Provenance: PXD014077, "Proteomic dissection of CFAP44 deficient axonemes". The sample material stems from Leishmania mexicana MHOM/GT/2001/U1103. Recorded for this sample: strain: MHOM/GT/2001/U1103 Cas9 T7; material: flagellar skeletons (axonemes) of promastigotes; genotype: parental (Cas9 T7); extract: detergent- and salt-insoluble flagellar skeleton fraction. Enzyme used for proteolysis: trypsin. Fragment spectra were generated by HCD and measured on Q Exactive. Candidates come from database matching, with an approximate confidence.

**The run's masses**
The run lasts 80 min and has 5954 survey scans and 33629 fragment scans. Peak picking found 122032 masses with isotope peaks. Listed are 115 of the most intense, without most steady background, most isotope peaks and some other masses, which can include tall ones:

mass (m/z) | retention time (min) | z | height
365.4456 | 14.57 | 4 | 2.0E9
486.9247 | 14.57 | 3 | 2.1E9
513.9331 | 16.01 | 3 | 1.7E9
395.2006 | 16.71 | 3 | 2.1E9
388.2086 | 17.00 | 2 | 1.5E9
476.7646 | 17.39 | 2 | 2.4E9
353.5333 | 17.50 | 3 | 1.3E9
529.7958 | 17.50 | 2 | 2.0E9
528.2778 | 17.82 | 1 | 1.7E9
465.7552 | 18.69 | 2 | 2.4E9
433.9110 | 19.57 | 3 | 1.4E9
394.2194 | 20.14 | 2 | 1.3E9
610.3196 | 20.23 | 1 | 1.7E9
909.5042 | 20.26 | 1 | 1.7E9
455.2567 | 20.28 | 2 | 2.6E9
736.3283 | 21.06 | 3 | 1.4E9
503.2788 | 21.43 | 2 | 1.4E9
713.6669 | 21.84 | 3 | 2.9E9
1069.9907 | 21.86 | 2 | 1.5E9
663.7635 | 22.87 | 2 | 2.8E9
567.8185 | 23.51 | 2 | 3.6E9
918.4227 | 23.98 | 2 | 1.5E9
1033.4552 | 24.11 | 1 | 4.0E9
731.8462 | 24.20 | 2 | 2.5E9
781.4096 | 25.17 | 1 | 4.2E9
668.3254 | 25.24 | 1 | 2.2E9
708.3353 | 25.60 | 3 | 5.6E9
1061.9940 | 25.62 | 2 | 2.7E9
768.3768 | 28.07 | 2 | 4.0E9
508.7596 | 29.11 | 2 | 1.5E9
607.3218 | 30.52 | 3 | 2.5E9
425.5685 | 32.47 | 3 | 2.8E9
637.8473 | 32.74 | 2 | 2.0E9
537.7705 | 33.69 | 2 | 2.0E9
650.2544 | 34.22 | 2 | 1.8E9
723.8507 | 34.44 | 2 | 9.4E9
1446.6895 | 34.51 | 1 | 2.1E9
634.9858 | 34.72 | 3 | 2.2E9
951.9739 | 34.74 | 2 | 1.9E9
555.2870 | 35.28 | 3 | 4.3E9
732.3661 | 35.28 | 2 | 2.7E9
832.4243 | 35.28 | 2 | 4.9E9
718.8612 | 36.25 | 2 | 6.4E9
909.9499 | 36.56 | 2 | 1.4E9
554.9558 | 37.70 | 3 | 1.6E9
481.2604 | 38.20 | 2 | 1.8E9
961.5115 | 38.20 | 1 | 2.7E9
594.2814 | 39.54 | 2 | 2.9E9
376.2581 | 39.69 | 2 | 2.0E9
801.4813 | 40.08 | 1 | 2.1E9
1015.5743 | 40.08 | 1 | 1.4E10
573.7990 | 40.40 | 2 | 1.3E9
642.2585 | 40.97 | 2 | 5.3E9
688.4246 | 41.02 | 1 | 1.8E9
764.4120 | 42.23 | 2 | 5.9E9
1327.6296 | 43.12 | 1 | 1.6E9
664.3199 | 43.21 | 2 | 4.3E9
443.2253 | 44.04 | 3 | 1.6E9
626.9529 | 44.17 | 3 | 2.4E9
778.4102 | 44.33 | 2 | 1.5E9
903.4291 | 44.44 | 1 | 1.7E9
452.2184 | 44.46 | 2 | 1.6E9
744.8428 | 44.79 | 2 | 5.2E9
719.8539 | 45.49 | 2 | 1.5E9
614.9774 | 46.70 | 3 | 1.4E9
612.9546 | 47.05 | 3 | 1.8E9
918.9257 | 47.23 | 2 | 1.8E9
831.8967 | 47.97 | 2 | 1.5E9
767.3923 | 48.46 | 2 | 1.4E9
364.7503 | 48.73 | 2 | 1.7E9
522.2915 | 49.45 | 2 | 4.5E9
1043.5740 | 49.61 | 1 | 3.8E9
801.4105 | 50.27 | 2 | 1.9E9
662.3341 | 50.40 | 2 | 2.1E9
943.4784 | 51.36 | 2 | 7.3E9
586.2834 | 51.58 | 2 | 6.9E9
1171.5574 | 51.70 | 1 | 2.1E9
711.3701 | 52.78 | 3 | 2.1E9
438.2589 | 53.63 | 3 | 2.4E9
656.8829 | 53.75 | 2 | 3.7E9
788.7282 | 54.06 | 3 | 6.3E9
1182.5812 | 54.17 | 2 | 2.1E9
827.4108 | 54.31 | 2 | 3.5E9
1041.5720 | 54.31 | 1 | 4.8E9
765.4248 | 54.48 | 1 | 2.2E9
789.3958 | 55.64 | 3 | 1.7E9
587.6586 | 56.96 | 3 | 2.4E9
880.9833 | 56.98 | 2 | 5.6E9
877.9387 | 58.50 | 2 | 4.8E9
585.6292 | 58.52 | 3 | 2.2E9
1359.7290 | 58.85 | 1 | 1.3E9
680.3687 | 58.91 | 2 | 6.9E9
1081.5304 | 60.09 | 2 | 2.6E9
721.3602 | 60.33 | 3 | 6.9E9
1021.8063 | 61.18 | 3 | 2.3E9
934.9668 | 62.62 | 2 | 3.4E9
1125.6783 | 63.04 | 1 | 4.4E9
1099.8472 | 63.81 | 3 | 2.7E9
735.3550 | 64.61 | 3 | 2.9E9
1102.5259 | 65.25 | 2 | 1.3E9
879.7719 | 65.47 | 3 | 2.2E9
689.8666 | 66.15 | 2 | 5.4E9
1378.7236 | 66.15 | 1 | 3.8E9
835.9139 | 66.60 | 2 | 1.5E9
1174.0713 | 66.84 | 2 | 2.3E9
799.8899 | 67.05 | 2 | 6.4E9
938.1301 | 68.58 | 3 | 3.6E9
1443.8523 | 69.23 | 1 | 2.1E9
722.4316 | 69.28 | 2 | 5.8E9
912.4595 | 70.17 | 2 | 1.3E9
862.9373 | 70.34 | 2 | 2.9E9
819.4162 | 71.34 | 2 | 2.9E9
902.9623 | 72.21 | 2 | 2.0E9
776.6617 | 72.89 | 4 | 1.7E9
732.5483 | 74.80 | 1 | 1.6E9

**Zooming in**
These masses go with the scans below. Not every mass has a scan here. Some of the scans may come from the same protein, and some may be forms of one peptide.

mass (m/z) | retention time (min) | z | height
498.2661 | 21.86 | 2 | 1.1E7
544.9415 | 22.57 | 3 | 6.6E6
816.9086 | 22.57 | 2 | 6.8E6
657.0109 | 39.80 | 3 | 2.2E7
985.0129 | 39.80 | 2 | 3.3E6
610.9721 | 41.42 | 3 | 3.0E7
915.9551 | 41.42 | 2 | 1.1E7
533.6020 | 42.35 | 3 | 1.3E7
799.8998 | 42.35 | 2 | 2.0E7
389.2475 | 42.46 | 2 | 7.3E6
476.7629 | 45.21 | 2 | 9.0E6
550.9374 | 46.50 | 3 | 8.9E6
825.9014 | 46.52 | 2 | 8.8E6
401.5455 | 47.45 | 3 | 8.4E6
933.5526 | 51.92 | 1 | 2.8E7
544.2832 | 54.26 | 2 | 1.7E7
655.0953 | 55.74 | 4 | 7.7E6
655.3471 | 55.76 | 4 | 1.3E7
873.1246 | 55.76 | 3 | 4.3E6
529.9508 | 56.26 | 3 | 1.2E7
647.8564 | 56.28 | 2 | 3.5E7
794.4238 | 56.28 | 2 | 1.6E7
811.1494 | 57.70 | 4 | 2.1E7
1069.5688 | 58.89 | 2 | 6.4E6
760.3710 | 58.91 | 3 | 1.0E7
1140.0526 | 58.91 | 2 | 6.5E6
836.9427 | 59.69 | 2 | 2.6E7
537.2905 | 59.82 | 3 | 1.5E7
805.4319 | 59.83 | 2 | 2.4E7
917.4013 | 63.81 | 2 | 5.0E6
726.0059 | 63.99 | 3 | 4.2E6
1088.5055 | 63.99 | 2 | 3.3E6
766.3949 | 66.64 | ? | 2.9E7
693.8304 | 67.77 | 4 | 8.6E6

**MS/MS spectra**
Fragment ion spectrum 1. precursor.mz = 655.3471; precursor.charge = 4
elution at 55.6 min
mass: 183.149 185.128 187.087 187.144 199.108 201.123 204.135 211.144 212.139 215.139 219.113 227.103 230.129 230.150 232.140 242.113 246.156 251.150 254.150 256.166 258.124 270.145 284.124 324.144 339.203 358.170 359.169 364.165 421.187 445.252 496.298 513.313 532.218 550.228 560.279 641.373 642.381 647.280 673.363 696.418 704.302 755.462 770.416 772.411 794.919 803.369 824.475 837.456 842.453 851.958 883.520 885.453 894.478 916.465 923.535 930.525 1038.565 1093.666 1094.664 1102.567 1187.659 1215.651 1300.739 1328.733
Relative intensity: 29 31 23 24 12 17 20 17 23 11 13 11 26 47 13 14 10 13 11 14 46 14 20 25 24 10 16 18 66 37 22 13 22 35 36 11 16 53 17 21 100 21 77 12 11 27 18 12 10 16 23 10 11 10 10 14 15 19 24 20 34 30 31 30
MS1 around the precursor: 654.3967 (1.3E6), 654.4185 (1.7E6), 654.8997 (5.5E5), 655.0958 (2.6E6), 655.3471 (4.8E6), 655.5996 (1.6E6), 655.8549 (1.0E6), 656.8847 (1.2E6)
Best candidate: AWTKPTSPGVYRPFILVGPEGC(cam)GK selected as M+1
ID confidence: 0.99
From: Cytoplasmic dynein 2 heavy chain 1 (LMXM_33_4160, E9B5L1)
Peak assignments:
y2: 204.135
a2: 230.129
int(SPG): 242.113
int(PGV): 254.150
b2: 258.124
int(GPE): 284.124
y6++: 324.144
b3: 359.169
y3: 364.165
y4: 421.187
y5-H2O: 532.218
y5: 550.228
y6: 647.280
y7: 704.302
b14++: 794.919
y8: 803.369
y15-H2O++: 837.456
b15-H2O++: 842.453
y9: 916.465

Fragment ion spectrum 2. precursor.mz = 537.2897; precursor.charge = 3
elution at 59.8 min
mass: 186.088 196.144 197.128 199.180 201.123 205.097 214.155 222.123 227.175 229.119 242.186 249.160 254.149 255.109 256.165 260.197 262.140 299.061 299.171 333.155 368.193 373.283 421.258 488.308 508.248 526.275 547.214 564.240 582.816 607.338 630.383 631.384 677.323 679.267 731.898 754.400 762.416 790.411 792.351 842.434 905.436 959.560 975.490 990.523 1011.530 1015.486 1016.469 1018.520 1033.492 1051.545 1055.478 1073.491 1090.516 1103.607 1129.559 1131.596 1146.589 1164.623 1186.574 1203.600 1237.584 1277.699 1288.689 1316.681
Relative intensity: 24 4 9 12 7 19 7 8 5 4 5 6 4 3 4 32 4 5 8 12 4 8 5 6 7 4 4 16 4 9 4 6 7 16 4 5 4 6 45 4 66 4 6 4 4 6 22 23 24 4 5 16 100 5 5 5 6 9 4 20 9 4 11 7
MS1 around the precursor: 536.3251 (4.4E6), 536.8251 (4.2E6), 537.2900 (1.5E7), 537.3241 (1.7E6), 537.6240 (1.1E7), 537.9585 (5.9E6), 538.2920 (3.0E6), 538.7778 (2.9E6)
Best candidate: FGQILDRYEDILK
ID confidence: 0.99
From: Cytoplasmic dynein 2 heavy chain 1 (LMXM_33_4160, E9B5L1)
Peak assignments:
b2: 205.097
y2-H2O: 242.186
y2: 260.197
b3: 333.155
y3: 373.283
y4: 488.308
y8++: 526.275
y9++: 582.816
y12++: 731.898
y8: 1051.545
y9: 1164.623
b10: 1237.584
y10: 1277.699

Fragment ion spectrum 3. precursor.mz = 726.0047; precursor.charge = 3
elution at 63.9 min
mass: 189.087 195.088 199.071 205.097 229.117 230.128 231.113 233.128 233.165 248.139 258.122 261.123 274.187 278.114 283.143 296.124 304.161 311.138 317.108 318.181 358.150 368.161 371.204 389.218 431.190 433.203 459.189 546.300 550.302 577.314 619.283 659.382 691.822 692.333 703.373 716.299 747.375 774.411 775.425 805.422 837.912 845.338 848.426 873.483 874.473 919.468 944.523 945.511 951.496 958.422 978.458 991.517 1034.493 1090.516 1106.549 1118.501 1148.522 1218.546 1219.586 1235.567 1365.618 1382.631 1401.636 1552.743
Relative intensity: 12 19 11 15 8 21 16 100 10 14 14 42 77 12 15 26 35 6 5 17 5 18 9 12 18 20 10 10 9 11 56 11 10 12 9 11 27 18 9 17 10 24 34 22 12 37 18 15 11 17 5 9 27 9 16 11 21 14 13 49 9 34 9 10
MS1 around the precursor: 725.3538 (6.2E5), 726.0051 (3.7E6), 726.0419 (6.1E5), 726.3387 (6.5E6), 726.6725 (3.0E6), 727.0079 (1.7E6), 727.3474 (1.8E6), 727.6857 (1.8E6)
Best candidate: ESPYFGLFSNDATKWEER
ID confidence: 0.99
From: Cytoplasmic dynein 2 heavy chain 1 (LMXM_33_4160, E9B5L1)
Peak assignments:
a2: 189.087
b2-H2O: 199.071
b3-H2O: 296.124
y2: 304.161
int(SND): 317.108
int(FGL): 318.181
int(YFG): 368.161
y3: 433.203
b4-H2O: 459.189
y4: 619.283
y11++: 691.822
y5: 747.375
y6: 848.426
y7: 919.468
y8: 1034.493
y9: 1148.522
y10-NH3: 1218.546
y10: 1235.567
y11-NH3: 1365.618
y11: 1382.631
y13: 1552.743

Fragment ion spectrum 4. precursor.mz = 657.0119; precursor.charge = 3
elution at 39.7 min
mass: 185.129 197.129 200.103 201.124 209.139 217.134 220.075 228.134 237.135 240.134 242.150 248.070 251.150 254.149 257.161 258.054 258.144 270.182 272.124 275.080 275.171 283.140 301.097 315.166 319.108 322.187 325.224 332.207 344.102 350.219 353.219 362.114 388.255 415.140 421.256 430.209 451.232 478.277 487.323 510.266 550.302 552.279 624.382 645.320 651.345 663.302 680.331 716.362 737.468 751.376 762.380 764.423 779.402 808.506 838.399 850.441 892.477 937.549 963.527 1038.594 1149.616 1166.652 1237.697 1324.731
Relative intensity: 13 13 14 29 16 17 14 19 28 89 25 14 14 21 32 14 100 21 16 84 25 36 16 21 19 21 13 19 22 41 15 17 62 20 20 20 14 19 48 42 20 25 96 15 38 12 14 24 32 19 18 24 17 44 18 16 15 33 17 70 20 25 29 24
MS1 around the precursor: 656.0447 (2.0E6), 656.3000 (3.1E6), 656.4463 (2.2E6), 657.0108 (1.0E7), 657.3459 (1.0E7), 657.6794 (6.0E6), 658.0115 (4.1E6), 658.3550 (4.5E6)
Best candidate: VASINC(cam)SAQTEAIHVIQK
ID confidence: 0.99
From: Cytoplasmic dynein 2 heavy chain 1 (LMXM_33_4160, E9B5L1)
Peak assignments:
int(AI): 185.129
int(AQ): 200.103
int(SI): 201.124
int(HV-CO): 209.139
int(C(cam)S-CO): 220.075
int(IN): 228.134
int(HV): 237.135
b3-H2O: 240.134
int(IQ): 242.150
int(C(cam)S): 248.070
int(IH): 251.150
y2-H2O: 257.161
b3: 258.144
int(NC(cam)): 275.080
y2: 275.171
int(C(cam)SA-H2O): 301.097
int(SIN): 315.166
int(C(cam)SA): 319.108
int(AIH): 322.187
int(NC(cam)S-H2O): 344.102
int(IHV): 350.219
b4-H2O: 353.219
int(NC(cam)S): 362.114
y3: 388.255
int(AIHV): 421.256
int(EAIH): 451.232
int(HVIQ): 478.277
y4: 487.323
y5: 624.382
y6: 737.468
y7: 808.506
y8: 937.549
y9: 1038.594
y10-NH3: 1149.616
y10: 1166.652
y11: 1237.697
y12: 1324.731

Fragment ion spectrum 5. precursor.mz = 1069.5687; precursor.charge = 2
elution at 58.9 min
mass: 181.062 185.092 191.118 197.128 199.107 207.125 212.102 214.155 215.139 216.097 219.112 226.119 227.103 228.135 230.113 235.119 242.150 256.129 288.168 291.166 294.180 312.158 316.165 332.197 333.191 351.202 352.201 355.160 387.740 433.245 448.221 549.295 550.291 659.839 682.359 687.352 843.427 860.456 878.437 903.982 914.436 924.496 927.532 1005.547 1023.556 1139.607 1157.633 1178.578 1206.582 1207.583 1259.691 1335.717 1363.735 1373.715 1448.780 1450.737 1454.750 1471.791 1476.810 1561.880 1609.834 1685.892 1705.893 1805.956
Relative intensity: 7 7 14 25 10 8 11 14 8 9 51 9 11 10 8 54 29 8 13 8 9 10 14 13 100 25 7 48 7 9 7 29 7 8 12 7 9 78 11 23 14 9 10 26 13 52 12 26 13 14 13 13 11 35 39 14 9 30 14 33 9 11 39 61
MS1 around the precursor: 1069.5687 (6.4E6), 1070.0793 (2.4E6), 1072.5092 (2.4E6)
Best candidate: FALTPHPDRTGVALITDWK
ID confidence: 0.90
From: Cytoplasmic dynein 2 heavy chain 1 (LMXM_33_4160, E9B5L1)
Peak assignments:
a2: 191.118
b2: 219.112
int(GVA): 228.135
y2-NH3: 316.165
b3: 332.197
y2: 333.191
b4: 433.245
y3: 448.221
b13++: 682.359
y16++: 903.982
y8-H2O: 927.532
y11: 1259.691
a13: 1335.717
b13: 1363.735
y13-NH3: 1454.750
y13: 1471.791
b14: 1476.810
y15: 1705.893
b17: 1805.956

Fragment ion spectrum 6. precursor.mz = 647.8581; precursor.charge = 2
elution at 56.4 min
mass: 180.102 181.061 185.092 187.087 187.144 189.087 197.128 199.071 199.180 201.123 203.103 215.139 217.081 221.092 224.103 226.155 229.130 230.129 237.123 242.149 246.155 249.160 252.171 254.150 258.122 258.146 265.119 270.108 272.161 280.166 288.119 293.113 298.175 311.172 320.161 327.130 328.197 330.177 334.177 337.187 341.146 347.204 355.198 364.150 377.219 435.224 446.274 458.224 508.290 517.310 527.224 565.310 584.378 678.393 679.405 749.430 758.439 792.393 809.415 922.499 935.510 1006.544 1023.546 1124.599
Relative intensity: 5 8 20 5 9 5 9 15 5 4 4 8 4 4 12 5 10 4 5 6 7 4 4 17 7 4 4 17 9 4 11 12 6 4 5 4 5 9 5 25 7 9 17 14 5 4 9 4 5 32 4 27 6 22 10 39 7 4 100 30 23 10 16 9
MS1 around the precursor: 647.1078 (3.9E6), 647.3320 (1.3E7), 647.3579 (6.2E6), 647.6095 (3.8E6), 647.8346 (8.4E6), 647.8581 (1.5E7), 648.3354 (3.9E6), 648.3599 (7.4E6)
Best candidate: GLTTIYEAVTAR
ID confidence: 0.90
From: Cytoplasmic dynein 2 heavy chain 1 (LMXM_33_4160, E9B5L1)
Peak assignments:
y2-NH3: 229.130
y2: 246.155
b3-H2O: 254.150
b3: 272.161
y3-NH3: 330.177
y3: 347.204
b4-H2O: 355.198
int(YEA): 364.150
y4: 446.274
y5: 517.310
y7-NH3: 792.393
y7: 809.415
y8: 922.499
y9: 1023.546
y10: 1124.599
Probable co-eluting peptide: ESAAWALGYVAR (2+, m/z 647.33): b2 217.081, b3 288.119, y4 508.290, y5 565.310, y6 678.393, y7 749.430, y8 935.510, y9 1006.544

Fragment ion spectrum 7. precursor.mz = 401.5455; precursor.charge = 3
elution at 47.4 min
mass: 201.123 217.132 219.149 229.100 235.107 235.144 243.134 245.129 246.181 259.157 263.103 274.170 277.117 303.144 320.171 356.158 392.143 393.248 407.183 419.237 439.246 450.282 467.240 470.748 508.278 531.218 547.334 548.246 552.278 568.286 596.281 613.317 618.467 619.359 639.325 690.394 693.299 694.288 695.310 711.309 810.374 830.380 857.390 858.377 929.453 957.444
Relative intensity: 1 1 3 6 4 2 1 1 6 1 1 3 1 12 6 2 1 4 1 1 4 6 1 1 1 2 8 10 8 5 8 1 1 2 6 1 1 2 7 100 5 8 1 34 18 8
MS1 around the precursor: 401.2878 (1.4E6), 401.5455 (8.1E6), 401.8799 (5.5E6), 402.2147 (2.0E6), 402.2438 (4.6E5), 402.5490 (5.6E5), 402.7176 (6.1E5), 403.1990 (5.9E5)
Best candidate: VYRFEDFVK
ID confidence: 0.90
From: Cytoplasmic dynein 2 heavy chain 1 (LMXM_33_4160, E9B5L1)
Peak assignments:
a2: 235.144
b2-H2O: 245.129
y2: 246.181
y3: 393.248
b3: 419.237
y7++: 470.748
y4: 508.278
y8++: 552.278
b6: 810.374
a7: 929.453
b7: 957.444

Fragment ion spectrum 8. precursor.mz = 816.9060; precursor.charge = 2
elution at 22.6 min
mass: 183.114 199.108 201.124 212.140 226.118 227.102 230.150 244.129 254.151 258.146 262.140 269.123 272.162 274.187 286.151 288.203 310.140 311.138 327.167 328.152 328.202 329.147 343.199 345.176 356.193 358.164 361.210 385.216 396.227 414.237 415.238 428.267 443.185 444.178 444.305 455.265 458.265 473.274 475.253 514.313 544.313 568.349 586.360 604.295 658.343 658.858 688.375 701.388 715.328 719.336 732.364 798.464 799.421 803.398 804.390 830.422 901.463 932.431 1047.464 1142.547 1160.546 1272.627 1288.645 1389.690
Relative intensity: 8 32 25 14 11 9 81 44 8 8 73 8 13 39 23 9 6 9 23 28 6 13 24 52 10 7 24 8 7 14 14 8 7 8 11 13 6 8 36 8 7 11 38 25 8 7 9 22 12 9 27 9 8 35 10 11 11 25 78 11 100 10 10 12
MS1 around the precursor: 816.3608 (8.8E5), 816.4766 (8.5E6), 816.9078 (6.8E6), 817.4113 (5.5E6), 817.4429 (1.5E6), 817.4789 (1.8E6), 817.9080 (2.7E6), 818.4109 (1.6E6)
Best candidate: SGVTKLDEAQENVDK
ID confidence: 0.99
From: Cytoplasmic dynein 2 heavy chain 1 (LMXM_33_4160, E9B5L1)
Peak assignments:
int(VT-H2O): 183.114
int(VT): 201.124
int(TK-H2O): 212.140
b3-H2O: 226.118
int(TK): 230.150
b3: 244.129
int(GVT): 258.146
y2: 262.140
int(EAQ-H2O): 311.138
b4-H2O: 327.167
int(EAQ): 329.147
y3-H2O: 343.199
b4: 345.176
int(LDE): 358.164
y3: 361.210
b5-H2O: 455.265
int(TKLD): 458.265
b5: 473.274
y4: 475.253
b6-H2O: 568.349
b6: 586.360
y5: 604.295
b7: 701.388
y6-NH3: 715.328
y6: 732.364
y7: 803.398
b8: 830.422
b9: 901.463
y8: 932.431
y9: 1047.464
y10-H2O: 1142.547
y10: 1160.546
b12: 1272.627
y11: 1288.645
y12: 1389.690

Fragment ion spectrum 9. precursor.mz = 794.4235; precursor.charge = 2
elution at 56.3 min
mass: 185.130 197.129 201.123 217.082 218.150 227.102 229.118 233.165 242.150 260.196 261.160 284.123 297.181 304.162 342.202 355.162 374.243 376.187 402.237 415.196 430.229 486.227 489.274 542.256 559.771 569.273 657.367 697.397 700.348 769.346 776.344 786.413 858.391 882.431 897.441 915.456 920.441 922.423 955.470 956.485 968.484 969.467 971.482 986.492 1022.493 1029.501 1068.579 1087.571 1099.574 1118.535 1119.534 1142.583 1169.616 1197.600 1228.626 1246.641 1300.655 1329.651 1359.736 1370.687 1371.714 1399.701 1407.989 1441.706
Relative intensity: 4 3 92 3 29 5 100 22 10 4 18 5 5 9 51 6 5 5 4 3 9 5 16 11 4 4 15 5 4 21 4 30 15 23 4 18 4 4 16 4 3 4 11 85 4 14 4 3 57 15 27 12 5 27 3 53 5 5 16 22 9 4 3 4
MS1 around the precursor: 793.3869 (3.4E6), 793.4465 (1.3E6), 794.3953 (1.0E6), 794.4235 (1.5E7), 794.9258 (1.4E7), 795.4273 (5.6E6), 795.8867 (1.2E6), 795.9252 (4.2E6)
Best candidate: DILFLAEERAPDAK
ID confidence: 0.99
From: Cytoplasmic dynein 2 heavy chain 1 (LMXM_33_4160, E9B5L1)
Peak assignments:
int(LA): 185.130
a2: 201.123
y2: 218.150
b2: 229.118
int(LF-CO): 233.165
int(LF): 261.160
int(APD): 284.123
b3: 342.202
int(APDA): 355.162
int(ILF): 374.243
int(EER): 415.196
y4: 430.229
int(AEER): 486.227
b4: 489.274
y6: 657.367
y7: 786.413
y8-H2O: 897.441
y8: 915.456
y9-H2O: 968.484
y9-NH3: 969.467
y9: 986.492
b9: 1087.571
y10: 1099.574
y11-H2O: 1228.626
y11: 1246.641
y12: 1359.736
b12: 1370.687

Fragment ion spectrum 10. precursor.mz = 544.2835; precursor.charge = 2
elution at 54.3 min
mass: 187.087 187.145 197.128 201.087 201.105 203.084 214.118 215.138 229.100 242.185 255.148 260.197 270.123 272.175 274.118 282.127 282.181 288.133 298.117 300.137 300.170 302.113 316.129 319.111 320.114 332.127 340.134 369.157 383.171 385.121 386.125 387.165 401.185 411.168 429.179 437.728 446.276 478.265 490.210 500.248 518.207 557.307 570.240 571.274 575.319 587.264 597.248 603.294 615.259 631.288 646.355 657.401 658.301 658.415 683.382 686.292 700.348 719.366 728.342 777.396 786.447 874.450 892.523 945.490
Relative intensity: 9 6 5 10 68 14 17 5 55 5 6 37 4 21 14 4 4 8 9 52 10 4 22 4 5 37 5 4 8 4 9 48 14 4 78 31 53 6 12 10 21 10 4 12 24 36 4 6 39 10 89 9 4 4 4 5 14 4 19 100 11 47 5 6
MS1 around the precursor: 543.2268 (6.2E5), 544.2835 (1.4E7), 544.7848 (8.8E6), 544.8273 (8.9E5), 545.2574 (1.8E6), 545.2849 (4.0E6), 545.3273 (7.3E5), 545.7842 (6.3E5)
Best candidate: AAAPMAEWLK
ID confidence: 0.99
From: Cytoplasmic dynein 2 heavy chain 1 (LMXM_33_4160, E9B5L1)
Peak assignments:
b3: 214.118
y2-H2O: 242.185
y2: 260.197
int(APM): 300.137
int(MAE): 332.127
int(AEW-H2O): 369.157
int(AEW): 387.165
int(PMAE): 429.179
y7++: 437.728
y3: 446.276
y9-NH3++: 500.248
int(MAEW): 518.207
y4-H2O: 557.307
y4: 575.319
int(PMAEW): 615.259
y5: 646.355
int(PMAEWL): 728.342
y6: 777.396
y7: 874.450
y8: 945.490

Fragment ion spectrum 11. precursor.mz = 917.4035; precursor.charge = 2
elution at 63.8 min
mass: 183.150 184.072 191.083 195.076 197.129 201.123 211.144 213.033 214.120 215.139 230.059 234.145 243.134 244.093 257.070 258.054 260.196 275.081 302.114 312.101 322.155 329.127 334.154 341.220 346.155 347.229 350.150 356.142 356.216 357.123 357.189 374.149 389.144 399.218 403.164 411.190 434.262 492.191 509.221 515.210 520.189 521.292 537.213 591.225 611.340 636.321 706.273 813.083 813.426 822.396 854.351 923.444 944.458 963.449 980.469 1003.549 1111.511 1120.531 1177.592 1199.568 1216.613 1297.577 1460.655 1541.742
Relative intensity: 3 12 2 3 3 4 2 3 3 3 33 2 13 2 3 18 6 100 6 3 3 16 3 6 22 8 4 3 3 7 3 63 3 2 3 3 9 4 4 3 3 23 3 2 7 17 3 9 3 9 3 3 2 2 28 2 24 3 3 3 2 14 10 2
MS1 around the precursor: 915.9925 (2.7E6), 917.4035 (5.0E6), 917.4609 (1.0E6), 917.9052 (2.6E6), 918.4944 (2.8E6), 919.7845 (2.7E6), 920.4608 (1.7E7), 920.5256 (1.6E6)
Best candidate: C(cam)NVYWMGTWDSSSLK
ID confidence: 0.99
From: Cytoplasmic dynein 2 heavy chain 1 (LMXM_33_4160, E9B5L1)
Peak assignments:
int(SL): 201.123
int(NV): 214.120
b2-H2O: 257.070
b2-NH3: 258.054
y2: 260.196
b2: 275.081
int(WD): 302.114
int(YW-CO): 322.155
a3: 346.155
y3: 347.229
int(YW): 350.150
b3-H2O: 356.142
b3-NH3: 357.123
b3: 374.149
int(WDS): 389.144
int(TWD): 403.164
y4: 434.262
a4: 509.221
b4-NH3: 520.189
y5: 521.292
b4: 537.213
y6: 636.321
b5-NH3: 706.273
y7: 822.396
y8: 923.444
y9-NH3: 963.449
y9: 980.469
y10: 1111.511
y11: 1297.577
y12: 1460.655

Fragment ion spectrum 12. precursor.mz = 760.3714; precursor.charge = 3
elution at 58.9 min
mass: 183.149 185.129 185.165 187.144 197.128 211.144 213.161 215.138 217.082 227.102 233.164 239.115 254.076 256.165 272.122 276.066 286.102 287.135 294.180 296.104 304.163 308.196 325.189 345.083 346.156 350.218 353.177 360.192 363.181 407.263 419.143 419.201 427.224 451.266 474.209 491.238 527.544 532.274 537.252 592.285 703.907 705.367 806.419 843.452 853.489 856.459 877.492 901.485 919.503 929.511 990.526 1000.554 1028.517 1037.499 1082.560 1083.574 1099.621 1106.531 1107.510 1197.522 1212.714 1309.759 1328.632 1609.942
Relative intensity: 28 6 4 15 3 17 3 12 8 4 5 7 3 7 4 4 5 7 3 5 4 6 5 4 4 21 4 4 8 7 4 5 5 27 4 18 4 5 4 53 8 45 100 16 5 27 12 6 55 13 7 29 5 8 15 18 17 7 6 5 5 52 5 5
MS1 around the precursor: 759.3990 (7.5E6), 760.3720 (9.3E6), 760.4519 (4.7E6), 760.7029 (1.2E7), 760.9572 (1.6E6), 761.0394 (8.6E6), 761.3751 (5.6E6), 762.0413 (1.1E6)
Best candidate: LVHTPLTDC(cam)C(cam)YLTLTQGMR
ID confidence: 0.99
From: Cytoplasmic dynein 2 heavy chain 1 (LMXM_33_4160, E9B5L1)
Peak assignments:
int(PL-CO): 183.149
a2: 185.165
int(LT-CO): 187.144
int(LT-H2O): 197.128
int(PL): 211.144
b2: 213.161
int(LT): 215.138
int(TD): 217.082
int(HT): 239.115
int(DC(cam)): 276.066
int(TQG): 287.135
y3-NH3: 346.156
b3: 350.218
y3: 363.181
b4: 451.266
y4-NH3: 474.209
y4: 491.238
y5: 592.285
y6: 705.367
y7: 806.419
b8: 877.492
y8-H2O: 901.485
y8: 919.503
b9: 1037.499
y9: 1082.560
b10: 1197.522

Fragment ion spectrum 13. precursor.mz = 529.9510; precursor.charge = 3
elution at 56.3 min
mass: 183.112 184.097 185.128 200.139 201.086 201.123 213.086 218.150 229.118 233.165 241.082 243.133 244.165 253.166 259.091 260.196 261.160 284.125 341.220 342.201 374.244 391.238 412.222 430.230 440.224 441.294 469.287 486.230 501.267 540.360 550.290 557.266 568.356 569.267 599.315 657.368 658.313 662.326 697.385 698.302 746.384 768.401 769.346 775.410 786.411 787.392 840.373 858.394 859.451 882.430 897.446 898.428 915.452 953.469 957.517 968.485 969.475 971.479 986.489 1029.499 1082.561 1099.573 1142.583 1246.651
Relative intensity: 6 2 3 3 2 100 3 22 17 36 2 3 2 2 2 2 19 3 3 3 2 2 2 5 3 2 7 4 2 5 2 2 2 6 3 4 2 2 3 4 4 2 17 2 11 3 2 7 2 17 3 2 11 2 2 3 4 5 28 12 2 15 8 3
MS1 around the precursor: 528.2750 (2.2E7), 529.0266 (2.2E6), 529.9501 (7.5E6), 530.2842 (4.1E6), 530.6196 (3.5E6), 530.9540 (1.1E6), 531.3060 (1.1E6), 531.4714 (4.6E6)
The same neutral mass as scan 9, at another charge and at about the same time. The peaks in common include scan 9's y2, y4, y6, y7, y8, y9, y10 and y11.
Best candidate: DILFLAEERAPDAK
ID confidence: 0.99
From: Cytoplasmic dynein 2 heavy chain 1 (LMXM_33_4160, E9B5L1)
Peak assignments:
int(LA): 185.128
y2-H2O: 200.139
int(AE): 201.086
a2: 201.123
int(PD): 213.086
y2: 218.150
b2: 229.118
int(LF-CO): 233.165
int(EE-H2O): 241.082
int(EE): 259.091
int(LF): 261.160
int(APD): 284.125
b3: 342.201
int(ILF): 374.244
y4-H2O: 412.222
y4: 430.230
int(RAPD): 440.224
int(AEER): 486.230
y5: 501.267
y10++: 550.290
y6: 657.368
y7-H2O: 768.401
y7: 786.411
y8-H2O: 897.446
y8-NH3: 898.428
y8: 915.452
y9-H2O: 968.485
y9: 986.489
y10: 1099.573
y11: 1246.651

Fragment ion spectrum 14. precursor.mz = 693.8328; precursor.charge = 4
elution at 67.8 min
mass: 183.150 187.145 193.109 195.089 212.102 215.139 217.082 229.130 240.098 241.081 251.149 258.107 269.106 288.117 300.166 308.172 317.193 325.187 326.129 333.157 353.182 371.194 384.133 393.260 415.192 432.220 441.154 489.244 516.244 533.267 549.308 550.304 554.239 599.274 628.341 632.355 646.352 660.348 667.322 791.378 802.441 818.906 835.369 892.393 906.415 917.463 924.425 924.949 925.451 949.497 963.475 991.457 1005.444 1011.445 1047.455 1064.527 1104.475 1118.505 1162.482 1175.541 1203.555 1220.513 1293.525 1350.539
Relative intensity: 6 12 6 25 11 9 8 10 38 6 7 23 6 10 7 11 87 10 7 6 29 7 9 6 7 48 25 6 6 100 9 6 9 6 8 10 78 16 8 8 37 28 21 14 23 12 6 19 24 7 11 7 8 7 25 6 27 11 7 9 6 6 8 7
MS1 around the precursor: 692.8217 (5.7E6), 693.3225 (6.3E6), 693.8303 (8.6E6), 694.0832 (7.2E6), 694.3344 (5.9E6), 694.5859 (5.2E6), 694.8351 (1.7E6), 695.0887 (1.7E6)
Best candidate: EQLLGHMDPDTREWFDGVLTDAAR
ID confidence: 0.90
From: Cytoplasmic dynein 2 heavy chain 1 (LMXM_33_4160, E9B5L1)
Peak assignments:
int(LT-CO): 187.145
int(GH): 195.089
int(LT): 215.139
int(DT): 217.082
y2-NH3: 229.130
b2-H2O: 240.098
b2-NH3: 241.081
b2: 258.107
int(HM): 269.106
int(TDA): 288.117
y3-NH3: 300.166
int(LGH): 308.172
y3: 317.193
int(GHM): 326.129
b3-H2O: 353.182
b3: 371.194
int(HMD): 384.133
y4-NH3: 415.192
y4: 432.220
int(GHMD): 441.154
y5-NH3: 516.244
y5: 533.267
int(PDTRE): 599.274
y6-H2O: 628.341
y6: 646.352
b6-H2O: 660.348
y8: 802.441
y14++: 818.906
b8-H2O: 906.415
y9: 917.463
b8: 924.425
y16++: 924.949
y16++ M+1: 925.451
b17-H2O++: 1005.444
y10: 1064.527
b11-NH3: 1220.513

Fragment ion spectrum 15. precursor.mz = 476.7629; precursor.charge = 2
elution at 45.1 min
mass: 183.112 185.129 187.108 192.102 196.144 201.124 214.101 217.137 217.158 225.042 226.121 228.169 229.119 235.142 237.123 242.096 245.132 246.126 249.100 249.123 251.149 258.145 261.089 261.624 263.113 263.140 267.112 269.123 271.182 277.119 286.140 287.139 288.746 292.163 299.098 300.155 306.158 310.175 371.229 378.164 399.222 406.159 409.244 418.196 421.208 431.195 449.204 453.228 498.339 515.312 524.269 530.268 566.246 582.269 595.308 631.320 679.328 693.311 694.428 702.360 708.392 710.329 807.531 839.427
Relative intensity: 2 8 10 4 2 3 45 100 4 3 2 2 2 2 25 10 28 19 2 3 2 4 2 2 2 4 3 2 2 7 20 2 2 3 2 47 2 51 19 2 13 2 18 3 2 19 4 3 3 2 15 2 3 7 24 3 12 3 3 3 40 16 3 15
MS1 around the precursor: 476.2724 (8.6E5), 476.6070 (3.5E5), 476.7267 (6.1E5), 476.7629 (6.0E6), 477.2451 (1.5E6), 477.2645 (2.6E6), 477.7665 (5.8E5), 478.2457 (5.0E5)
Best candidate: IMIADVYK
ID confidence: 0.99
From: Cytoplasmic dynein 2 heavy chain 1 (LMXM_33_4160, E9B5L1)
Peak assignments:
int(IA): 185.129
a2: 217.137
int(VY-CO): 235.142
b2: 245.132
int(VY): 263.140
int(ADV): 286.140
y2-H2O: 292.163
int(IAD): 300.155
y2: 310.175
int(DVY): 378.164
int(IADV): 399.222
y3: 409.244
int(MIAD): 431.195
int(ADVY): 449.204
y4: 524.269
y5: 595.308
y6: 708.392
y7: 839.427

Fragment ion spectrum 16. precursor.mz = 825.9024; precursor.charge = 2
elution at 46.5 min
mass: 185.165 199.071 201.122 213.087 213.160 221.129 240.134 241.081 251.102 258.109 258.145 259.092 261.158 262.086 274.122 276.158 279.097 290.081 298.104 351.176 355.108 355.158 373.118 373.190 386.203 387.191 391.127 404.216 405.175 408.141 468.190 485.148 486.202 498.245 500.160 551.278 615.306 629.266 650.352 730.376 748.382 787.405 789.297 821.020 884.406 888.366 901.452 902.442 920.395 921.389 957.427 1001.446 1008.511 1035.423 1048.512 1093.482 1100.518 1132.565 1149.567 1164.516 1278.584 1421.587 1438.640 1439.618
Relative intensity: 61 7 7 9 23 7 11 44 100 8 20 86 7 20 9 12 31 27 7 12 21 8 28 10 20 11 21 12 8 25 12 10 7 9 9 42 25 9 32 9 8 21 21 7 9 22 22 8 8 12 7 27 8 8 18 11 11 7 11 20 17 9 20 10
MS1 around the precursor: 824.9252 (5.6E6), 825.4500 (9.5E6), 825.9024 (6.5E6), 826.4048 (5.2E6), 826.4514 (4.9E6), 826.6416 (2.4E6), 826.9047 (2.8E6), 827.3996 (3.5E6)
Best candidate: VLC(cam)ETFNHVFQEK
ID confidence: 0.99
From: Cytoplasmic dynein 2 heavy chain 1 (LMXM_33_4160, E9B5L1)
Peak assignments:
a2: 185.165
b2: 213.160
y2-H2O: 258.145
y2: 276.158
int(NHV): 351.176
int(C(cam)ET-H2O): 373.118
b3: 373.190
y3-H2O: 386.203
y3-NH3: 387.191
int(C(cam)ET): 391.127
y3: 404.216
int(FQE): 405.175
int(FNHV): 498.245
y4: 551.278
y5: 650.352
y6: 787.405
y7: 901.452
b8: 1001.446
y8: 1048.512
b9: 1100.518
y9: 1149.567
y11: 1438.640

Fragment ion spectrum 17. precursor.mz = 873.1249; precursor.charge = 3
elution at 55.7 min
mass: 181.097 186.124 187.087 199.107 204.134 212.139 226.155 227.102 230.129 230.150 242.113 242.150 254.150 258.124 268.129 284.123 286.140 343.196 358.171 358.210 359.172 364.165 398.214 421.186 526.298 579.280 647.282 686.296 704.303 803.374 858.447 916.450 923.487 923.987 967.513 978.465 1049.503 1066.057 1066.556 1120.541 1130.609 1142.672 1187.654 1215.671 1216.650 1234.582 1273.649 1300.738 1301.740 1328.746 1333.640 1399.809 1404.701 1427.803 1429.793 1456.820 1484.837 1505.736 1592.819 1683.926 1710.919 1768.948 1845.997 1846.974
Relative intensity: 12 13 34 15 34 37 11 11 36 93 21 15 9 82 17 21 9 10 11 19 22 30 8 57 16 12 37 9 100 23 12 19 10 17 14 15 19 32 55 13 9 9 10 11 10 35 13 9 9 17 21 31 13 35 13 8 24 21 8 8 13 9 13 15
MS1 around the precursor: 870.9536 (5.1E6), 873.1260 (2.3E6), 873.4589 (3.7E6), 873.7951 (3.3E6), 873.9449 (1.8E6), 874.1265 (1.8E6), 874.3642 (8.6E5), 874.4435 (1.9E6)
Best candidate: AWTKPTSPGVYRPFILVGPEGC(cam)GK
ID confidence: 0.99
From: Cytoplasmic dynein 2 heavy chain 1 (LMXM_33_4160, E9B5L1)
Peak assignments:
y2-H2O: 186.124
y2: 204.134
a2: 230.129
int(SPG): 242.113
int(PGV): 254.150
b2: 258.124
int(PTS-H2O): 268.129
int(GPE): 284.123
int(PTS): 286.140
int(PFI): 358.210
b3: 359.172
y3: 364.165
y4: 421.186
y6: 647.282
y7-H2O: 686.296
y7: 704.303
y8: 803.374
y9: 916.450
y17++: 923.487
y17++ M+1: 923.987
y20++: 1066.057
y20++ M+1: 1066.556
y12: 1273.649
y14: 1592.819
Probable co-eluting peptide: IQTAVNAASSWLESNR (2+, m/z 873.94): b2 242.150, b3 343.196, y8 978.465, y9 1049.503, y10 1120.541, y11 1234.582, y14 1505.736

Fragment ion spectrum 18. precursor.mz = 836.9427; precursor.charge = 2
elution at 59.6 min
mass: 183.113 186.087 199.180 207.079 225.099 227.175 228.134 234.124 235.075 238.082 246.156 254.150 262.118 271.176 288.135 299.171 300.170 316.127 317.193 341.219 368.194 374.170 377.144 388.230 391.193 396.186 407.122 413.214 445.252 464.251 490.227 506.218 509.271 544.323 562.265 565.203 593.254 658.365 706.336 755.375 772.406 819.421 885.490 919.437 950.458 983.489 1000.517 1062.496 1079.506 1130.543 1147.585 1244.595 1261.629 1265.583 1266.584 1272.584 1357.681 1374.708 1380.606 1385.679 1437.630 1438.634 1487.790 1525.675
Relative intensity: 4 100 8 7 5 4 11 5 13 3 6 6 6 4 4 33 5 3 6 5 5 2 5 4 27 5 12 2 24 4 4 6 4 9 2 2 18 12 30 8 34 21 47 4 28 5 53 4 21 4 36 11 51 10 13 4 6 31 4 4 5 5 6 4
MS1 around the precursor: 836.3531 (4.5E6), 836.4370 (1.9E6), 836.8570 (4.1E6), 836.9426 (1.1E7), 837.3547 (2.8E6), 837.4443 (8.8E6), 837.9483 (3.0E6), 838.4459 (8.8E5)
Best candidate: GQILNFDINNVGAAAR
ID confidence: 0.99
From: Cytoplasmic dynein 2 heavy chain 1 (LMXM_33_4160, E9B5L1)
Peak assignments:
b2: 186.087
int(IL-CO): 199.180
int(IL): 227.175
int(LN): 228.134
int(NF-CO): 234.124
y2: 246.156
int(NF): 262.118
a3: 271.176
b3: 299.171
y3-NH3: 300.170
y3: 317.193
int(ILN): 341.219
int(NFD): 377.144
y4: 388.230
y5: 445.252
int(LNFD): 490.227
b5-NH3: 509.271
y6: 544.323
y7: 658.365
y8-NH3: 755.375
y8: 772.406
y9: 885.490
y10-NH3: 983.489
y10: 1000.517
y11: 1147.585
y12-NH3: 1244.595
y12: 1261.629
y13-NH3: 1357.681
y13: 1374.708
y14: 1487.790
Probable co-eluting peptide: M(ox)SGDWEMILSDSER (2+, m/z 836.35): b2 235.075, y3 391.193, b4 407.122, y4 506.218, y5 593.254, y6 706.336, y7 819.421, y8 950.458, y9 1079.506, y10 1265.583, y11 1380.606, y12 1437.630

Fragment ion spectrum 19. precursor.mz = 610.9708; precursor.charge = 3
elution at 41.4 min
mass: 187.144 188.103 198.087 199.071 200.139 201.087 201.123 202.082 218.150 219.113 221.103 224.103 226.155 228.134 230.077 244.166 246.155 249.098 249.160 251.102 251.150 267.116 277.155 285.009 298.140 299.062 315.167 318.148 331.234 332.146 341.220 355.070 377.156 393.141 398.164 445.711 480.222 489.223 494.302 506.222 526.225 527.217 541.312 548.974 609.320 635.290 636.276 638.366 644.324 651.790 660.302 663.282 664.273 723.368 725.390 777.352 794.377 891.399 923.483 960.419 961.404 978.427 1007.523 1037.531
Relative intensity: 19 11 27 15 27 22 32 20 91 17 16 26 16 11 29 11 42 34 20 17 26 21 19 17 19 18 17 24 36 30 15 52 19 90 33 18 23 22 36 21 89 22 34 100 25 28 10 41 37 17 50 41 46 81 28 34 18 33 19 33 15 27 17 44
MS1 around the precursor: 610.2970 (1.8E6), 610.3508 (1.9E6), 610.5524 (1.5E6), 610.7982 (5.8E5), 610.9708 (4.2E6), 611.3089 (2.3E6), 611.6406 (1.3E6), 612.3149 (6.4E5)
Best candidate: QSAEQHLNSINDYLAK
ID confidence: 0.90
From: Cytoplasmic dynein 2 heavy chain 1 (LMXM_33_4160, E9B5L1)
Peak assignments:
a2: 188.103
b2-H2O: 198.087
b2-NH3: 199.071
y2-H2O: 200.139
int(AE): 201.087
y2-NH3: 201.123
int(NS): 202.082
y2: 218.150
int(LN): 228.134
int(ND): 230.077
int(YL-CO): 249.160
int(HL): 251.150
int(YL): 277.155
int(LNS): 315.167
y3: 331.234
b6-H2O++: 332.146
int(NDY): 393.141
b4-H2O: 398.164
b8-H2O++: 445.711
b9-H2O++: 489.223
y4: 494.302
int(INDY): 506.222
b5-H2O: 526.225
y5: 609.320
b12-H2O++: 660.302
b6-H2O: 663.282
b6-NH3: 664.273
y6: 723.368
b7-NH3: 777.352
b7: 794.377
b8-NH3: 891.399
y8: 923.483
b9-NH3: 978.427
y9: 1037.531

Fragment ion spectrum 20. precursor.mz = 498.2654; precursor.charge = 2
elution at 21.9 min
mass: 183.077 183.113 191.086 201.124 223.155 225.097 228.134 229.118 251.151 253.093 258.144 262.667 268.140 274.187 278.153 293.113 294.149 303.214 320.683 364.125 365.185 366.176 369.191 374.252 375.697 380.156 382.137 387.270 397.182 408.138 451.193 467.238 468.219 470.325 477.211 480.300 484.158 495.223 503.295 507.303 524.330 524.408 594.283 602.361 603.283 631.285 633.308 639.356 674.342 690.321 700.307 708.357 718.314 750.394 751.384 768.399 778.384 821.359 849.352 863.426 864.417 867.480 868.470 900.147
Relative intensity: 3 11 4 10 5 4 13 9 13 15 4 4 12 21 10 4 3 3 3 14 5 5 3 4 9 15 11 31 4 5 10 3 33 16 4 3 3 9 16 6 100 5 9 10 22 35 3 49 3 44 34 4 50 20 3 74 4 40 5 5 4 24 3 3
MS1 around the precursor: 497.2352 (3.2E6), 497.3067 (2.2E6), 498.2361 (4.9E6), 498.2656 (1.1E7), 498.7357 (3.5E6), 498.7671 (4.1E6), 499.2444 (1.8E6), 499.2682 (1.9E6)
Best candidate: GAVEDHLVR
ID confidence: 0.99
From: Cytoplasmic dynein 2 heavy chain 1 (LMXM_33_4160, E9B5L1)
Peak assignments:
b3: 228.134
y4++: 262.667
y2: 274.187
int(EDH-H2O): 364.125
int(DHL): 366.176
y6-H2O++: 375.697
int(EDH): 382.137
y3: 387.270
int(EDHL): 495.223
y4-NH3: 507.303
y4: 524.330
y5: 639.356
y6-H2O: 750.394
y6: 768.399

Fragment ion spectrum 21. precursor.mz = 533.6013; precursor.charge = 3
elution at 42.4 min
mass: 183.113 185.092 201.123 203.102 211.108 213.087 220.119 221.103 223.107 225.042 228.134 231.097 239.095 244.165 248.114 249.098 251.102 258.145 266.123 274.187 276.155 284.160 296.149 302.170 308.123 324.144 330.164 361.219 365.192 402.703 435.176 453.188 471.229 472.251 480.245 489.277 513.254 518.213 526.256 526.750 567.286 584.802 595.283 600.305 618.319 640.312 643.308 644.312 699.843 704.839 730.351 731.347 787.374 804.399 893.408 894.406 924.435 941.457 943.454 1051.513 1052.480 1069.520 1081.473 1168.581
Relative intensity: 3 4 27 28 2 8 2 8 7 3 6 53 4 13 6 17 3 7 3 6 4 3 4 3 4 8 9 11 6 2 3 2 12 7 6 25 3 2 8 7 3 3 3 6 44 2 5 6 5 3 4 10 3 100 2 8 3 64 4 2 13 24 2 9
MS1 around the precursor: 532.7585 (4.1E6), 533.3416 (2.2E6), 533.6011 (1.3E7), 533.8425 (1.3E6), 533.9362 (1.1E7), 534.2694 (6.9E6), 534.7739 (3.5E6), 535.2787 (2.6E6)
Best candidate: SLTEVQHWEQSVR
ID confidence: 0.99
From: Cytoplasmic dynein 2 heavy chain 1 (LMXM_33_4160, E9B5L1)
Peak assignments:
b2-H2O: 183.113
b2: 201.123
int(TE-CO): 203.102
int(TE-H2O): 213.087
int(VQ): 228.134
int(TE): 231.097
int(QH): 266.123
y2: 274.187
b3-H2O: 284.160
int(HW-CO): 296.149
b3: 302.170
int(HW): 324.144
int(TEV): 330.164
y3: 361.219
int(VQH): 365.192
y6++: 402.703
int(HWE-H2O): 435.176
int(HWE): 453.188
y7++: 471.229
y4-NH3: 472.251
y4: 489.277
y8-H2O++: 526.256
y8-NH3++: 526.750
y5-H2O: 600.305
y5: 618.319
y10-H2O++: 640.312
y11++: 699.843
y6-NH3: 787.374
y6: 804.399
y7-NH3: 924.435
y7: 941.457
y8-H2O: 1051.513
y8-NH3: 1052.480
y8: 1069.520
y9: 1168.581

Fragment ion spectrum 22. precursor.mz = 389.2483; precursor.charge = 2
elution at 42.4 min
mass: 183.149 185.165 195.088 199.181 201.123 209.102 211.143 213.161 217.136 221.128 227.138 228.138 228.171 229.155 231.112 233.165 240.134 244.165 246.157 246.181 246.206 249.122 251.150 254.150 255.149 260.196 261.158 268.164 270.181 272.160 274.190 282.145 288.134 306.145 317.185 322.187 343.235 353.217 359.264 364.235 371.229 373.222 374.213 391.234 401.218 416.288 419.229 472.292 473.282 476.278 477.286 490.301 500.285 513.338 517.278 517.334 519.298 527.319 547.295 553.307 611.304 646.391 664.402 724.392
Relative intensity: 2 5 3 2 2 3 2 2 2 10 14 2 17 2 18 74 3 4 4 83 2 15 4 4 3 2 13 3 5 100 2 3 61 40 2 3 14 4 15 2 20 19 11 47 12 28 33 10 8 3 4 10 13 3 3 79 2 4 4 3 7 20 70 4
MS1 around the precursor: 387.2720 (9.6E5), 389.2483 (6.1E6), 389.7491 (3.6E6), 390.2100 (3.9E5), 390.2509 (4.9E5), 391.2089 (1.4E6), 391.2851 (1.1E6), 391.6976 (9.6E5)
Best candidate: IFTGLVK
ID confidence: 0.99
From: Cytoplasmic dynein 2 heavy chain 1 (LMXM_33_4160, E9B5L1)
Peak assignments:
int(LV-CO): 185.165
int(LV): 213.161
int(FT-CO): 221.128
y2-H2O: 228.171
y2-NH3: 229.155
int(FT-H2O): 231.112
a2: 233.165
y2: 246.181
int(FT): 249.122
int(TGL-H2O): 254.150
b2: 261.158
int(GLV): 270.181
int(TGL): 272.160
int(FTG-H2O): 288.134
int(FTG): 306.145
y3: 359.264
int(TGLV): 371.229
a4: 391.234
b4-H2O: 401.218
y4: 416.288
b4: 419.229
y5: 517.334
y6-H2O: 646.391
y6: 664.402

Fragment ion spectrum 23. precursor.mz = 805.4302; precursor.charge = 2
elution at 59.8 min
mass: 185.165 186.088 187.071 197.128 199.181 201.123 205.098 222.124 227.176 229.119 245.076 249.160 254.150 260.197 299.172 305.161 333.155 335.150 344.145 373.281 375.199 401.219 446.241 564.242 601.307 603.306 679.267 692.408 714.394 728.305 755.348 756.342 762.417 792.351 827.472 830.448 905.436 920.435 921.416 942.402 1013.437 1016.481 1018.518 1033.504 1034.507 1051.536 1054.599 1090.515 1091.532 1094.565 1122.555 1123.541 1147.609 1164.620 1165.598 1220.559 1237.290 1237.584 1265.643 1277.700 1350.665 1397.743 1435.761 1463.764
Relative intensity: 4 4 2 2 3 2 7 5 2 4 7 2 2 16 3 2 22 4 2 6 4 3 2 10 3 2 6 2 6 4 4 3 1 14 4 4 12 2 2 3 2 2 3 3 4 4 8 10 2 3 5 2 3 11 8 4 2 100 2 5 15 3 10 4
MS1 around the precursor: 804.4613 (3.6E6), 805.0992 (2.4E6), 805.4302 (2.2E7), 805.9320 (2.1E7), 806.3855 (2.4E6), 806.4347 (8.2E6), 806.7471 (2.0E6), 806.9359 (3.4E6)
The same neutral mass as scan 2, in a different charge state and at about the same time. Shared peaks include that scan's b2, b3, b10, y2, y3, y8, y9 and y10.
Best candidate: FGQILDRYEDILK
ID confidence: 0.99
From: Cytoplasmic dynein 2 heavy chain 1 (LMXM_33_4160, E9B5L1)
Peak assignments:
int(GQ): 186.088
int(IL-CO): 199.181
int(LD-CO): 201.123
b2: 205.098
int(IL): 227.176
int(LD): 229.119
int(ED): 245.076
y2: 260.197
int(GQI): 299.172
a3: 305.161
b3: 333.155
y3: 373.281
b4: 446.241
int(DRYE): 564.242
b7: 830.448
y8-NH3: 1034.507
y8: 1051.536
a9: 1094.565
b9: 1122.555
y9-NH3: 1147.609
y9: 1164.620
b10-NH3: 1220.559
b10: 1237.584
y10: 1277.700
b11: 1350.665
a12: 1435.761
b12: 1463.764

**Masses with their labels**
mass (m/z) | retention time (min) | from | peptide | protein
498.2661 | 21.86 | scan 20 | GAVEDHLVR | Cytoplasmic dynein 2 heavy chain 1 (E9B5L1)
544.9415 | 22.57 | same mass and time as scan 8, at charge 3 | SGVTKLDEAQENVDK | Cytoplasmic dynein 2 heavy chain 1 (E9B5L1)
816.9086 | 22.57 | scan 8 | SGVTKLDEAQENVDK | Cytoplasmic dynein 2 heavy chain 1 (E9B5L1)
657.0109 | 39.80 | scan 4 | VASINC(cam)SAQTEAIHVIQK | Cytoplasmic dynein 2 heavy chain 1 (E9B5L1)
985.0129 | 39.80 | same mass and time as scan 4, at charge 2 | VASINC(cam)SAQTEAIHVIQK | Cytoplasmic dynein 2 heavy chain 1 (E9B5L1)
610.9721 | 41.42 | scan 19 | QSAEQHLNSINDYLAK | Cytoplasmic dynein 2 heavy chain 1 (E9B5L1)
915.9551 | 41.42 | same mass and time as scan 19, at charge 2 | QSAEQHLNSINDYLAK | Cytoplasmic dynein 2 heavy chain 1 (E9B5L1)
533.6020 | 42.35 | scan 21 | SLTEVQHWEQSVR | Cytoplasmic dynein 2 heavy chain 1 (E9B5L1)
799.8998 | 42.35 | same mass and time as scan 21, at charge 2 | SLTEVQHWEQSVR | Cytoplasmic dynein 2 heavy chain 1 (E9B5L1)
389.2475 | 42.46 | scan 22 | IFTGLVK | Cytoplasmic dynein 2 heavy chain 1 (E9B5L1)
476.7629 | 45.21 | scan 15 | IMIADVYK | Cytoplasmic dynein 2 heavy chain 1 (E9B5L1)
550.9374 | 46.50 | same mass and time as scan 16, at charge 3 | VLC(cam)ETFNHVFQEK | Cytoplasmic dynein 2 heavy chain 1 (E9B5L1)
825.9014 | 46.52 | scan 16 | VLC(cam)ETFNHVFQEK | Cytoplasmic dynein 2 heavy chain 1 (E9B5L1)
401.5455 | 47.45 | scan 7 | VYRFEDFVK | Cytoplasmic dynein 2 heavy chain 1 (E9B5L1)
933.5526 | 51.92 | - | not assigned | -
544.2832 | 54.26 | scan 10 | AAAPMAEWLK | Cytoplasmic dynein 2 heavy chain 1 (E9B5L1)
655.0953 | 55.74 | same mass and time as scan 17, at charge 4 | AWTKPTSPGVYRPFILVGPEGC(cam)GK | Cytoplasmic dynein 2 heavy chain 1 (E9B5L1)
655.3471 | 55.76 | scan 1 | AWTKPTSPGVYRPFILVGPEGC(cam)GK selected as M+1 | Cytoplasmic dynein 2 heavy chain 1 (E9B5L1)
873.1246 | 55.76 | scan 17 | AWTKPTSPGVYRPFILVGPEGC(cam)GK | Cytoplasmic dynein 2 heavy chain 1 (E9B5L1)
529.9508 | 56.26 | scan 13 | DILFLAEERAPDAK | Cytoplasmic dynein 2 heavy chain 1 (E9B5L1)
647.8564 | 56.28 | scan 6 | GLTTIYEAVTAR | Cytoplasmic dynein 2 heavy chain 1 (E9B5L1)
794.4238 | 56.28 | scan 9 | DILFLAEERAPDAK | Cytoplasmic dynein 2 heavy chain 1 (E9B5L1)
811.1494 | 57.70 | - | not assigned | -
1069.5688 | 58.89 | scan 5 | FALTPHPDRTGVALITDWK | Cytoplasmic dynein 2 heavy chain 1 (E9B5L1)
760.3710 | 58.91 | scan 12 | LVHTPLTDC(cam)C(cam)YLTLTQGMR | Cytoplasmic dynein 2 heavy chain 1 (E9B5L1)
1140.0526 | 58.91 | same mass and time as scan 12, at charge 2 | LVHTPLTDC(cam)C(cam)YLTLTQGMR | Cytoplasmic dynein 2 heavy chain 1 (E9B5L1)
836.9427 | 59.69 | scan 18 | GQILNFDINNVGAAAR | Cytoplasmic dynein 2 heavy chain 1 (E9B5L1)
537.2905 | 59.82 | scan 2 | FGQILDRYEDILK | Cytoplasmic dynein 2 heavy chain 1 (E9B5L1)
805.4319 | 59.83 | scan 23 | FGQILDRYEDILK | Cytoplasmic dynein 2 heavy chain 1 (E9B5L1)
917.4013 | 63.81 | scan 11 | C(cam)NVYWMGTWDSSSLK | Cytoplasmic dynein 2 heavy chain 1 (E9B5L1)
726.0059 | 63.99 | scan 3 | ESPYFGLFSNDATKWEER | Cytoplasmic dynein 2 heavy chain 1 (E9B5L1)
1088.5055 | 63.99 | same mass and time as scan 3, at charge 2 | ESPYFGLFSNDATKWEER | Cytoplasmic dynein 2 heavy chain 1 (E9B5L1)
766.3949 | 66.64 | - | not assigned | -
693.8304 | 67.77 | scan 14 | EQLLGHMDPDTREWFDGVLTDAAR | Cytoplasmic dynein 2 heavy chain 1 (E9B5L1)

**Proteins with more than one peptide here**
- Scans 1, 2, 3, 4, 5, 6, 7, 8, 9, 10, 11, 12, 13, 14, 15, 16, 17, 18, 19, 20, 21, 22 and 23: 20 peptides of Cytoplasmic dynein 2 heavy chain 1 (LMXM_33_4160, E9B5L1). These scans cover residues 854-866, 896-904, 915-930, 1127-1135, 1199-1211, 1245-1263, 1281-1298, 1621-1639, 1686-1692, 1984-2007, 2179-2192, 2242-2265, 2281-2298, 2438-2449, 2747-2761, 2766-2773, 2808-2820, 2833-2847, 2982-2997 and 3022-3031 of its 4241 residues.